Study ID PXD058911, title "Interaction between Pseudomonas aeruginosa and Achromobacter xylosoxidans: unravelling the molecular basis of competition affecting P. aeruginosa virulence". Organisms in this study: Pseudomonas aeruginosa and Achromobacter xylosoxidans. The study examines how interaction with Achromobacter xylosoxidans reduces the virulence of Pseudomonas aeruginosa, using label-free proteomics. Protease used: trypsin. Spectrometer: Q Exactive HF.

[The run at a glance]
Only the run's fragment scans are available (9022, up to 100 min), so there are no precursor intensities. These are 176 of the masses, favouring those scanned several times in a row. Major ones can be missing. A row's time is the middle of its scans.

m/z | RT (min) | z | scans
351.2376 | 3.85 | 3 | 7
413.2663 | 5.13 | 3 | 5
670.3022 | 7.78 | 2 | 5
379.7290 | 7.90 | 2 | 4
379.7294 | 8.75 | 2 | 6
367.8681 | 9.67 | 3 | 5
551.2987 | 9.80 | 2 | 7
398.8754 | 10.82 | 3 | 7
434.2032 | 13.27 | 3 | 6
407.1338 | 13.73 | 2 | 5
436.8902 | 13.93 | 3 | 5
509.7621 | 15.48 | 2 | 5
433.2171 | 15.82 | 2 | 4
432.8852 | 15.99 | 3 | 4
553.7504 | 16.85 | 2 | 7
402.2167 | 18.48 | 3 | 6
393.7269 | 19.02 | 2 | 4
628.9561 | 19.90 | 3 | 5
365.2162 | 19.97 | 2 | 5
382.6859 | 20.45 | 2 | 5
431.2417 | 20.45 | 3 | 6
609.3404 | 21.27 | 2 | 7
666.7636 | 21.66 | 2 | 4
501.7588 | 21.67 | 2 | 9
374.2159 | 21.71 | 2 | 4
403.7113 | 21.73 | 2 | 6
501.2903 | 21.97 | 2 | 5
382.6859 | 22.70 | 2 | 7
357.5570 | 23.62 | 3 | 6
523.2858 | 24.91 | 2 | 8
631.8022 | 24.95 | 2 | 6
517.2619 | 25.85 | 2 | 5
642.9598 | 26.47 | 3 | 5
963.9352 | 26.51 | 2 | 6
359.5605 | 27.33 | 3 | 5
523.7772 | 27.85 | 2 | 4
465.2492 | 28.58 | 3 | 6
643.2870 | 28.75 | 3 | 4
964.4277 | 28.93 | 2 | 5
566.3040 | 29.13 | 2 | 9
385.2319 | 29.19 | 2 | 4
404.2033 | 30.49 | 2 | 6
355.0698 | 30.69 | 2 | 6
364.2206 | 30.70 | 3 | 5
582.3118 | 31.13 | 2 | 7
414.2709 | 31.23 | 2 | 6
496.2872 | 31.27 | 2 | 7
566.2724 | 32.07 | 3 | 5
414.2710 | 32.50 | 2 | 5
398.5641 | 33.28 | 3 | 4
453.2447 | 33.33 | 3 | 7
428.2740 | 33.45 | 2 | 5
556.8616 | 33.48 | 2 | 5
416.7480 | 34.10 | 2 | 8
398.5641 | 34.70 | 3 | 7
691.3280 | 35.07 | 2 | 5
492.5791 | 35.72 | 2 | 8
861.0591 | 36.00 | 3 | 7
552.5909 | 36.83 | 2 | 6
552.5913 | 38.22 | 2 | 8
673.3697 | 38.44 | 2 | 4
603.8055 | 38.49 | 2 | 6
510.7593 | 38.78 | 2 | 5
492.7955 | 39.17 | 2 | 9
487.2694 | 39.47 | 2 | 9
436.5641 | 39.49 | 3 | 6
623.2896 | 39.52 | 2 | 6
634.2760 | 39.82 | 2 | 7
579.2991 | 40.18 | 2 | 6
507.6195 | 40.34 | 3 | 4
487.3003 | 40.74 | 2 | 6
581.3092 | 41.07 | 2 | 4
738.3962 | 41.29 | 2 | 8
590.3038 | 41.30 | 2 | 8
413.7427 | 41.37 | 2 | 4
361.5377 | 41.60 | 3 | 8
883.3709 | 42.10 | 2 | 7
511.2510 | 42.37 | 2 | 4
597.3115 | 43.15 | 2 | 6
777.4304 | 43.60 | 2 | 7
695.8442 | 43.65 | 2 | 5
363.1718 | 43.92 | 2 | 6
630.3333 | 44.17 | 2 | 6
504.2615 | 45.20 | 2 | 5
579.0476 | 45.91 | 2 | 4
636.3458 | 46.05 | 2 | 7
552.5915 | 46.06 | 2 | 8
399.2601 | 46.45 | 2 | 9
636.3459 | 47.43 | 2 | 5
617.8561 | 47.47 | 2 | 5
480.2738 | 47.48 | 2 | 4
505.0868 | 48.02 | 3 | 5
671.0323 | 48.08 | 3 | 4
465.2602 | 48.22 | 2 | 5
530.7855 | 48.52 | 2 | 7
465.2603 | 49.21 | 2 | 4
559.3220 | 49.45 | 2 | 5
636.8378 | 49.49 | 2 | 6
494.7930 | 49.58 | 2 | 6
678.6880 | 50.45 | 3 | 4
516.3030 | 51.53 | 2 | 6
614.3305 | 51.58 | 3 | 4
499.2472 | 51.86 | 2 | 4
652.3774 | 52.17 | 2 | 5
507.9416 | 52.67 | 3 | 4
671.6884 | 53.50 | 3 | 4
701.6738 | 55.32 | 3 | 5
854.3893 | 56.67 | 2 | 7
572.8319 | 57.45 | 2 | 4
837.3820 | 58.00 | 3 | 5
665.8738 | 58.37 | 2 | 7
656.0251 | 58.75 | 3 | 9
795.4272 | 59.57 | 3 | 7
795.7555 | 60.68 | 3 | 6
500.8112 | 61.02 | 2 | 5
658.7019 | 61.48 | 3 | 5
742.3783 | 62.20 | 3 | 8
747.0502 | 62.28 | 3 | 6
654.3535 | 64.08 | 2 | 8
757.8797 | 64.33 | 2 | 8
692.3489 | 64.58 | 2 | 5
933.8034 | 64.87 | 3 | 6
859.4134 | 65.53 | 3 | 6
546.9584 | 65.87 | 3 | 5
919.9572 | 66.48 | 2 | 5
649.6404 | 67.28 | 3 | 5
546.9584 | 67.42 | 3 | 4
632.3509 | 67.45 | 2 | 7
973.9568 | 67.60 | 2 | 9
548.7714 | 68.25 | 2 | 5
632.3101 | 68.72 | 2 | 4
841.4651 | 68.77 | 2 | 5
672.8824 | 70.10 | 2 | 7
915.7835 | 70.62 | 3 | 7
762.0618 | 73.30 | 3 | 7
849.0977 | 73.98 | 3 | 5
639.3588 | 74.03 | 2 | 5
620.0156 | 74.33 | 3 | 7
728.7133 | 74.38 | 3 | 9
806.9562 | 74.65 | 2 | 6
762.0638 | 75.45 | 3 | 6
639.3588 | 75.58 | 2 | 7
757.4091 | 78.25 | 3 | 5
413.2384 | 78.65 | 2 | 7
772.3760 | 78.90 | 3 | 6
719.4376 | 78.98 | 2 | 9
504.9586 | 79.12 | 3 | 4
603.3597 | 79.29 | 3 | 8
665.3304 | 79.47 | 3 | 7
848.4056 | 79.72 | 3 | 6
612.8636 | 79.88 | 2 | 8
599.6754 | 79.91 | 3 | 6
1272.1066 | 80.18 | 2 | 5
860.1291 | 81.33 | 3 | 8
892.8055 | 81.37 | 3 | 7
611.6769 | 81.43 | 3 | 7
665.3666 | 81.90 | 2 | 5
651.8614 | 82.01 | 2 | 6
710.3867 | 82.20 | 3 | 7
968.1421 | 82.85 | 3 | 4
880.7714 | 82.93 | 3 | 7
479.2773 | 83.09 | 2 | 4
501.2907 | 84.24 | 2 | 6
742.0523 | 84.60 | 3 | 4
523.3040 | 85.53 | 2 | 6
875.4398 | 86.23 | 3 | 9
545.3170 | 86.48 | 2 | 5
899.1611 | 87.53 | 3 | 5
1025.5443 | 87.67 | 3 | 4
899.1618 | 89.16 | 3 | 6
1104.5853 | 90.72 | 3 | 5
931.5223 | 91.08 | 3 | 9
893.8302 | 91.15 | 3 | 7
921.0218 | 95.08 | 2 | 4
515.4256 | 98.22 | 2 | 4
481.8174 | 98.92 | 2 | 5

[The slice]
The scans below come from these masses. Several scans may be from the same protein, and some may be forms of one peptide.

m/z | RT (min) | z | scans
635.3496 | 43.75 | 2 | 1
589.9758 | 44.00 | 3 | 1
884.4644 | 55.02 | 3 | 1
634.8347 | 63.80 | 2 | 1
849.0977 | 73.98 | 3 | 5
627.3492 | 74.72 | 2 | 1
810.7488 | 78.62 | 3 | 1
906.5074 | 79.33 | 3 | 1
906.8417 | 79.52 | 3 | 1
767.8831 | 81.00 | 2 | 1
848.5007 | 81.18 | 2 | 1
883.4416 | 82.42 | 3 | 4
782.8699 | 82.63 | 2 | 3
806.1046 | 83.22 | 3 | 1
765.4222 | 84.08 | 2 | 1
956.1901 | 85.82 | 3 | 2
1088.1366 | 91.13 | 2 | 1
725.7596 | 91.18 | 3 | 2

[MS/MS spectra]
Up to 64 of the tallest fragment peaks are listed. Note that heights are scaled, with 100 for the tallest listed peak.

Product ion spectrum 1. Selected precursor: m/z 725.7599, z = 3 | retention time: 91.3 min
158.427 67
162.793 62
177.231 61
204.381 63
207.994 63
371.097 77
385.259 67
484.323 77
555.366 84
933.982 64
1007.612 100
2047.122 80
Matched peaks: 385.259 -> y3 | 484.323 -> y4 | 555.366 -> y5 | 1007.612 -> y9
Best candidate: LATELGLIDLEPLEIAVIPR
Match confidence: 60%
Next best: anything else (40%)

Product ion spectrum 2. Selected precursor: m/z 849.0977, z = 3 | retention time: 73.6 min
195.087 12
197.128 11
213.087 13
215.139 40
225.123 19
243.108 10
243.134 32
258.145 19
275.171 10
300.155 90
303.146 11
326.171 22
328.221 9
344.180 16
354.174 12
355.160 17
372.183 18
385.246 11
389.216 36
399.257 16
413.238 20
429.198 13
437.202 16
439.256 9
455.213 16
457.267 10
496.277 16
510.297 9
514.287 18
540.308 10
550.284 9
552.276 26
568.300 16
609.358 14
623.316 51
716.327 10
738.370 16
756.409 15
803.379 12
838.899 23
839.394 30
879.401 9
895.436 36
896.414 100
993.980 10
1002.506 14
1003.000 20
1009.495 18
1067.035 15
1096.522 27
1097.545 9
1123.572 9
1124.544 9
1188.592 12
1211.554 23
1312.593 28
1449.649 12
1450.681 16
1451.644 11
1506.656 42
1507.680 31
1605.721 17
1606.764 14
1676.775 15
Matched peaks: 195.087 -> int(GH) | 197.128 -> int(TI-H2O) | 215.139 -> int(TI) | 225.123 -> int(IE-H2O) | 243.108 -> int(NQ) | 243.134 -> int(IE) | 258.145 -> y2-NH3 | 275.171 -> y2 | 300.155 -> b3 | 326.171 -> int(LET-H2O) | 328.221 -> int(TII) | 344.180 -> int(LET) | 372.183 -> y3-NH3 | 385.246 -> a4 | 389.216 -> y3 | 399.257 -> int(TIIA) | 413.238 -> b4 | 457.267 -> int(LETI) | 552.276 -> y4 | 623.316 -> y5 | 716.327 -> y13-H2O 2+ | 756.409 -> b7 | 803.379 -> y15 2+ | 838.899 -> y16 2+ | 839.394 -> y7 | 879.401 -> y8-NH3 | 895.436 -> y17 2+ | 896.414 -> y8 | 993.980 -> y19-NH3 2+ | 1002.506 -> y19 2+ | 1003.000 -> y19 2+ M+1 | 1009.495 -> y9 | 1067.035 -> y20 2+ | 1096.522 -> y10 | 1123.572 -> y21 2+ | 1211.554 -> y11 | 1312.593 -> y12 | 1449.649 -> y13 | 1506.656 -> y14 | 1605.721 -> y15 | 1676.775 -> y16
Best candidate: GIELETIIAVGHTDSIGTDAYNQK
Match confidence: 99%

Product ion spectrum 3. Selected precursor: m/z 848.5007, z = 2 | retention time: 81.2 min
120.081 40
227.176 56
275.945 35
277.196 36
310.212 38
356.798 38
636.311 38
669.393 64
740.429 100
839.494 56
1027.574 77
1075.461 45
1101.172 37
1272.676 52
Matched peaks: 227.176 -> b2 | 310.212 -> b3-H2O | 669.393 -> y7 | 740.429 -> y8 | 839.494 -> y9 | 1027.574 -> y11
Best candidate: LLTLDLSTVAPSLAGPK
Match confidence: 90%

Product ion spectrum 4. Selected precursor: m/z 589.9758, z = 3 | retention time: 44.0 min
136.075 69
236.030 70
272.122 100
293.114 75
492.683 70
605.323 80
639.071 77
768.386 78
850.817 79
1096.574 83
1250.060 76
Matched peaks: 136.075 -> Y immonium | 272.122 -> int(GDV) | 605.323 -> y6 | 768.386 -> y7 | 1096.574 -> y10
Best candidate: STGDVVLSIQYTGKDGK
Match confidence: 60%
Next best: anything else (40%)

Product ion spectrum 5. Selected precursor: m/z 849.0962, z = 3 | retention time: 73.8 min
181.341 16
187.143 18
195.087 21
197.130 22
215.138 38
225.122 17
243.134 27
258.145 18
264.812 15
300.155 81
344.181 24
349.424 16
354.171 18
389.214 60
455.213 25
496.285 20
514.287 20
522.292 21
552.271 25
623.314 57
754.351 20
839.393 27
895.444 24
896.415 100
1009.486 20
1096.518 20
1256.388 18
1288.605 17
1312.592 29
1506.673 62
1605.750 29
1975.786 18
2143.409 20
Same precursor as scan 2 and at about the same time. Recurring here: scan 2's y7, y8, y9, y10, y12, y14, y15 and y17 2+.
Matched peaks: 187.143 -> int(TI-CO) | 195.087 -> int(GH) | 197.130 -> int(TI-H2O) | 215.138 -> int(TI) | 225.122 -> int(IE-H2O) | 243.134 -> int(IE) | 258.145 -> y2-NH3 | 300.155 -> b3 | 344.181 -> int(LET) | 389.214 -> y3 | 552.271 -> y4 | 623.314 -> y5 | 839.393 -> y7 | 895.444 -> y17 2+ | 896.415 -> y8 | 1009.486 -> y9 | 1096.518 -> y10 | 1312.592 -> y12 | 1506.673 -> y14 | 1605.750 -> y15
Best candidate: GIELETIIAVGHTDSIGTDAYNQK
Match confidence: 99%

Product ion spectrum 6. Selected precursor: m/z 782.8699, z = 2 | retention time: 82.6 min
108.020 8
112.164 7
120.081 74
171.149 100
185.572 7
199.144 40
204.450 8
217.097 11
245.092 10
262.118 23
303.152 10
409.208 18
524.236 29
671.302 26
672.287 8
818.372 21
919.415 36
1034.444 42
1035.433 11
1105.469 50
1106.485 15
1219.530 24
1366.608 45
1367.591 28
Matched peaks: 120.081 -> F immonium | 171.149 -> a2 | 199.144 -> b2 | 262.118 -> int(FN) | 409.208 -> y3 | 524.236 -> y4 | 671.302 -> y5 | 818.372 -> y6 | 919.415 -> y7 | 1034.444 -> y8 | 1105.469 -> y9 | 1219.530 -> y10 | 1366.608 -> y11
Best candidate: VVFNADTFFDFDK
Match confidence: 99%

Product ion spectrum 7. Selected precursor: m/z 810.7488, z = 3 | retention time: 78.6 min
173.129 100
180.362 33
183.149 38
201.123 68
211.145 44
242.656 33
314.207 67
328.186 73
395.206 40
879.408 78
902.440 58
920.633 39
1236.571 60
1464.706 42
Matched peaks: 173.129 -> a2 | 183.149 -> int(PI-CO) | 201.123 -> b2 | 211.145 -> int(PI) | 314.207 -> b3 | 328.186 -> int(IVD) | 395.206 -> y3 | 879.408 -> y7 | 902.440 -> y16 2+ | 1236.571 -> y11 | 1464.706 -> y13
Best candidate: SLIVDVPIELDNGSVAHFEGYR
Match confidence: 90%

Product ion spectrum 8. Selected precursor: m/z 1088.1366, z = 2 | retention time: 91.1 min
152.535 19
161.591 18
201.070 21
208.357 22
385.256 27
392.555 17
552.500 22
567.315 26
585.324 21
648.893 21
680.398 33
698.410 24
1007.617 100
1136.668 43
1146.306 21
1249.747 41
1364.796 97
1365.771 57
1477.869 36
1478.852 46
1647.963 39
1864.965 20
Matched peaks: 385.256 -> y3 | 567.315 -> b6-H2O | 585.324 -> b6 | 680.398 -> b7-H2O | 698.410 -> b7 | 1007.617 -> y9 | 1136.668 -> y10 | 1249.747 -> y11 | 1364.796 -> y12 | 1477.869 -> y13 | 1647.963 -> y15
Best candidate: LATELGLIDLEPLEIAVIPR
Match confidence: 90%

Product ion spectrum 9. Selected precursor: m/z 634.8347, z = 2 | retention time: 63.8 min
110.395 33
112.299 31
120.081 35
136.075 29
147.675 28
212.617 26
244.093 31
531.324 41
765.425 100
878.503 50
Matched peaks: 120.081 -> F immonium | 136.075 -> Y immonium | 244.093 -> b3 | 531.324 -> y5 | 765.425 -> y7 | 878.503 -> y8
Best candidate: GADFIAYGSIVR
Match confidence: 90%

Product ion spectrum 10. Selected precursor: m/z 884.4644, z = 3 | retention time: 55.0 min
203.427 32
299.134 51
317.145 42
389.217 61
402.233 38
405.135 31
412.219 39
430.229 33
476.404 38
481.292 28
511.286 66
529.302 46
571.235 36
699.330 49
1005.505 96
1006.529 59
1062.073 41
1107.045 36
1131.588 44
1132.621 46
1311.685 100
Matched peaks: 299.134 -> b4-H2O | 317.145 -> b4 | 389.217 -> y4 | 402.233 -> a5 | 412.219 -> b5-H2O | 430.229 -> b5 | 511.286 -> b6-H2O | 529.302 -> b6 | 571.235 -> int(PDSAAE) | 1005.505 -> y20 2+ | 1062.073 -> y21 2+ | 1311.685 -> y13
Best candidate: TASGIVIPDSAAEKPEQGEVLAVGQGK
Match confidence: 60%
Next best: anything else (40%)

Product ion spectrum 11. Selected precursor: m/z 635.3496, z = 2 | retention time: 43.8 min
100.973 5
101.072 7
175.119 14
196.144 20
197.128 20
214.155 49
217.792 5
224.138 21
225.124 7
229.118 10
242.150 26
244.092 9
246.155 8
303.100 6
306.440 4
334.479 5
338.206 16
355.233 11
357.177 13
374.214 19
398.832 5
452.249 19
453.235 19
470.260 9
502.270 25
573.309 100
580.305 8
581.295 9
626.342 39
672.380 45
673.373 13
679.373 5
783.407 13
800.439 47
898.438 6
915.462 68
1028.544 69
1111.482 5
Matched peaks: 101.072 -> a1 | 175.119 -> y1 | 214.155 -> a2 | 224.138 -> b2-H2O | 225.124 -> b2-NH3 | 229.118 -> int(LD) | 242.150 -> b2 | 244.092 -> int(DQ) | 246.155 -> y2 | 338.206 -> b3-NH3 | 355.233 -> b3 | 357.177 -> int(LDQ) | 374.214 -> y3 | 452.249 -> b4-H2O | 453.235 -> b4-NH3 | 470.260 -> b4 | 502.270 -> y4 | 573.309 -> y5 | 580.305 -> b5-H2O | 581.295 -> b5-NH3 | 626.342 -> precursor-H2O 2+ | 672.380 -> y6 | 679.373 -> b6-H2O | 783.407 -> y7-NH3 | 800.439 -> y7 | 898.438 -> y8-NH3 | 915.462 -> y8 | 1028.544 -> y9
Best candidate: QLLDQVAQQAR
Match confidence: 99%

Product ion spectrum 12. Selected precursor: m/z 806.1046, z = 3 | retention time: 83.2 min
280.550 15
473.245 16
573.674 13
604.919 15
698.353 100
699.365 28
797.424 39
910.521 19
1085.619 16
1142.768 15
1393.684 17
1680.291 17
Matched peaks: 473.245 -> y5 | 698.353 -> y7 | 797.424 -> y8 | 910.521 -> y9 | 1393.684 -> b13
Best candidate: LHGLTVDWLSGVDILVPQGPGSR
Match confidence: 60%
Next best: anything else (40%)

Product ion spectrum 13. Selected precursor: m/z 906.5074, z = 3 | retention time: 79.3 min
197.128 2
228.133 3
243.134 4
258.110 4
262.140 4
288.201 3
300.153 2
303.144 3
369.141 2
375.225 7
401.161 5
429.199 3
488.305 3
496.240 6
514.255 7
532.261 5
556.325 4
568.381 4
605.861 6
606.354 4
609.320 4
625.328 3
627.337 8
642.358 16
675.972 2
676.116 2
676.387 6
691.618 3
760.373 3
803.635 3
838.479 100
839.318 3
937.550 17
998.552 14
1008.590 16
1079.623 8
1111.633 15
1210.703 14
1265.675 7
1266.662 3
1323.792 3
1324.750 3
Matched peaks: 197.128 -> int(VP) | 228.133 -> b2 | 243.134 -> int(IE) | 258.110 -> int(QE) | 288.201 -> y2 | 429.199 -> int(IEGE) | 556.325 -> b10 2+ | 568.381 -> b5 | 605.861 -> b11 2+ | 625.328 -> y5-NH3 | 642.358 -> y5 | 838.479 -> y7 | 937.550 -> y8 | 998.552 -> b9 | 1008.590 -> y9 | 1079.623 -> y10 | 1111.633 -> b10 | 1210.703 -> b11 | 1265.675 -> y12 | 1323.792 -> b12
Best candidate: LNIKVESDVLVIEGEAAVPVPQELR
Match confidence: 99%

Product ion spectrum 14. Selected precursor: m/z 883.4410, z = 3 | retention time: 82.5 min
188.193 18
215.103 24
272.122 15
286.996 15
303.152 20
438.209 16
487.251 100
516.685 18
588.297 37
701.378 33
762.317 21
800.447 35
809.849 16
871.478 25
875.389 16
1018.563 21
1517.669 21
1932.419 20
Matched peaks: 215.103 -> b2 | 272.122 -> b3 | 487.251 -> y4 | 588.297 -> y5 | 701.378 -> y6 | 800.447 -> y7 | 871.478 -> y8 | 1018.563 -> y9 | 1517.669 -> b13
Best candidate: VDGEELLVM[Oxidation]REDDIFAVLTPQDK
Match confidence: 90%

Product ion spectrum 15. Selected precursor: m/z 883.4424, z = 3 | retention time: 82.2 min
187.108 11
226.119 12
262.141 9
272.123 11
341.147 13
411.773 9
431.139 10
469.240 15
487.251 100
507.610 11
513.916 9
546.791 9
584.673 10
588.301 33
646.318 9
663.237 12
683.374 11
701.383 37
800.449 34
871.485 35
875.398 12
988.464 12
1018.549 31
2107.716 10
The same precursor as scan 14 and at about the same time. Recurring here: scan 14's b3, y4, y5, y6, y7, y8 and y9.
Matched peaks: 187.108 -> a2 | 226.119 -> int(PQ) | 262.141 -> y2 | 272.123 -> b3 | 341.147 -> int(PQD) | 431.139 -> int(DGEE) | 469.240 -> y4-H2O | 487.251 -> y4 | 588.301 -> y5 | 683.374 -> y6-H2O | 701.383 -> y6 | 800.449 -> y7 | 871.485 -> y8 | 1018.549 -> y9
Best candidate: VDGEELLVM[Oxidation]REDDIFAVLTPQDK
Match confidence: 90%

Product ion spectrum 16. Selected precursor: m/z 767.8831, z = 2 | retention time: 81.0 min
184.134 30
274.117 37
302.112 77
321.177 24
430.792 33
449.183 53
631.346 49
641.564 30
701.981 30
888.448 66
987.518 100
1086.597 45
Matched peaks: 274.117 -> a2 | 302.112 -> b2 | 449.183 -> b3 | 631.346 -> y6 | 888.448 -> y9 | 987.518 -> y10 | 1086.597 -> y11
Best candidate: DWFVVDAAGQTLGR
Match confidence: 90%

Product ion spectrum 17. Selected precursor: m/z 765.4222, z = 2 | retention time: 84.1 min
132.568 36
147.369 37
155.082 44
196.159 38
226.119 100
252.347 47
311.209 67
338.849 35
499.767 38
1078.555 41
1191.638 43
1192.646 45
Matched peaks: 155.082 -> b2 | 226.119 -> b3 | 1078.555 -> y8 | 1191.638 -> y9 | 1192.646 -> y9 M+1
Best candidate: GPALLQDFWLIEK
Match confidence: 90%

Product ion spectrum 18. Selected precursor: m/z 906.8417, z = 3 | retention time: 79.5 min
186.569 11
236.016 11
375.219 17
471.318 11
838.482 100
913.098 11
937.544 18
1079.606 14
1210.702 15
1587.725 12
Matched peaks: 838.482 -> y7 | 937.544 -> y8 | 1079.606 -> y10 | 1210.702 -> b11
Best candidate: LNIKVESDVLVIEGEAAVPVPQELR via the M+1 peak
Match confidence: 60%
Next best: anything else (40%)

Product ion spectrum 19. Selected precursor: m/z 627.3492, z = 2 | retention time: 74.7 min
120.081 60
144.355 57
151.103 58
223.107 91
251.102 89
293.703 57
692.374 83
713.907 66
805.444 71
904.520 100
Matched peaks: 120.081 -> F immonium | 223.107 -> a2 | 251.102 -> b2 | 692.374 -> y5 | 805.444 -> y6 | 904.520 -> y7
Best candidate: SYVVLFEQLR
Match confidence: 90%

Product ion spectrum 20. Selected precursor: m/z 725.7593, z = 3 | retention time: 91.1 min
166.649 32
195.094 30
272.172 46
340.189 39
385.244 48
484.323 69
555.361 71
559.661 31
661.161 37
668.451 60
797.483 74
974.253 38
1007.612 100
Matched peaks: 272.172 -> y2 | 340.189 -> int(LEP) | 484.323 -> y4 | 555.361 -> y5 | 668.451 -> y6 | 797.483 -> y7 | 1007.612 -> y9
Best candidate: LATELGLIDLEPLEIAVIPR
Match confidence: 90%

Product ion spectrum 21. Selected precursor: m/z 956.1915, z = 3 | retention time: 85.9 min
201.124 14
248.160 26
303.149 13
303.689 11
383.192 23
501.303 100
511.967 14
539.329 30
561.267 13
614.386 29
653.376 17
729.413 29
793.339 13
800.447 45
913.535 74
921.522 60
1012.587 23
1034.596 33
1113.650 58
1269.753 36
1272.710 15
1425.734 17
Matched peaks: 201.124 -> int(VT) | 248.160 -> y2 | 383.192 -> int(PAVD) | 501.303 -> y5 | 539.329 -> b5 | 614.386 -> y6 | 729.413 -> y7 | 800.447 -> y8 | 913.535 -> y9 | 921.522 -> b9 | 1034.596 -> b10 | 1113.650 -> y11 | 1425.734 -> b13
Best candidate: RPATLPAVDIFEDTAGVTVLADLPGVTK
Match confidence: 90%

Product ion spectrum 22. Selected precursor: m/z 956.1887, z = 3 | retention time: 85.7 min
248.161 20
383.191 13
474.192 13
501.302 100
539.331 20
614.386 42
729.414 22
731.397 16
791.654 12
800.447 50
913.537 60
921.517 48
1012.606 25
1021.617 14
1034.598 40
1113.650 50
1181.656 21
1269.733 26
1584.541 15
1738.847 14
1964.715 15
Same precursor as scan 21 and at about the same time. Shared peaks include that scan's b10, y2, y5, y6, y7, y8, y9 and y11.
Matched peaks: 248.161 -> y2 | 383.191 -> int(PAVD) | 501.302 -> y5 | 539.331 -> b5 | 614.386 -> y6 | 729.414 -> y7 | 800.447 -> y8 | 913.537 -> y9 | 921.517 -> b9 | 1012.606 -> y10 | 1034.598 -> b10 | 1113.650 -> y11 | 1181.656 -> b11 | 1269.733 -> y13
Best candidate: RPATLPAVDIFEDTAGVTVLADLPGVTK
Match confidence: 90%

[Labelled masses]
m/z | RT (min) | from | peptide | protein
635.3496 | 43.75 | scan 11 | QLLDQVAQQAR | OmpA family protein (A0A0D6GRI8)
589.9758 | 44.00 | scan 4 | STGDVVLSIQYTGKDGK (uncertain) | FAD-binding protein (A0A1R1JXY9), if the peptide is right
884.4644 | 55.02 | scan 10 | TASGIVIPDSAAEKPEQGEVLAVGQGK (uncertain) | groES, if the peptide is right
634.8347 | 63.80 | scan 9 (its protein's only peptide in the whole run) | GADFIAYGSIVR | tolB (rests on one peptide)
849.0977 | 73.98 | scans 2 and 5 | GIELETIIAVGHTDSIGTDAYNQK | OmpA family protein (A0A0D6GRI8)
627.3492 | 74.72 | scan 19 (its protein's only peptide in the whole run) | SYVVLFEQLR | Phosphoenolpyruvate synthase (A0A1R1JXZ2) (rests on one peptide)
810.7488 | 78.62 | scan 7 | SLIVDVPIELDNGSVAHFEGYR | Glutamate dehydrogenase (A0A1R1JYW4)
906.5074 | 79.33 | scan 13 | LNIKVESDVLVIEGEAAVPVPQELR | Hsp20/alpha crystallin family protein (A0A9P1RMF9)
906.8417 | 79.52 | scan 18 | LNIKVESDVLVIEGEAAVPVPQELR via the M+1 peak (uncertain) | Hsp20/alpha crystallin family protein (A0A9P1RMF9), if the peptide is right
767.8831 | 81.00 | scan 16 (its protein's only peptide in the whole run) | DWFVVDAAGQTLGR | rplM (rests on one peptide)
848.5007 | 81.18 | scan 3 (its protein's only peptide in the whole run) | LLTLDLSTVAPSLAGPK | Aconitate hydratase (A0A1R1JRA6) (rests on one peptide)
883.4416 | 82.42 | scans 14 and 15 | VDGEELLVM[Oxidation]REDDIFAVLTPQDK | groES
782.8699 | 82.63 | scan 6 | VVFNADTFFDFDK | OmpA family protein (A0A0D6GRI8)
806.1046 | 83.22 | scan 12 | LHGLTVDWLSGVDILVPQGPGSR (uncertain) | FAD-binding protein (A0A1R1JXY9), if the peptide is right
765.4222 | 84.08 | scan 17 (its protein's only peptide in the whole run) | GPALLQDFWLIEK | Catalase (A0A0D6IX29) (rests on one peptide)
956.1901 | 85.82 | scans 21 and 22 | RPATLPAVDIFEDTAGVTVLADLPGVTK | Hsp20/alpha crystallin family protein (A0A9P1RMF9)
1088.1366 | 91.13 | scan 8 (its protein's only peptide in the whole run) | LATELGLIDLEPLEIAVIPR | hmgA (rests on one peptide)
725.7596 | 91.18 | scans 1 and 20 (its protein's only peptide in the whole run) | LATELGLIDLEPLEIAVIPR | hmgA (rests on one peptide)

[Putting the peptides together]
- Scans 2, 5, 6 and 11: 3 peptides of OmpA family protein (BIZ92_08760, A0A0D6GRI8, Alcaligenes xylosoxydans). These scans cover residues 84-96 and 105-139 of its 197 residues.
- Scans 13, 21 and 22: 2 peptides of Hsp20/alpha crystallin family protein (O9570_10275, A0A9P1RMF9, Alcaligenes xylosoxydans). These scans cover residues 19-46 and 49-73 of its 128 residues. Scan 18 may belong here too.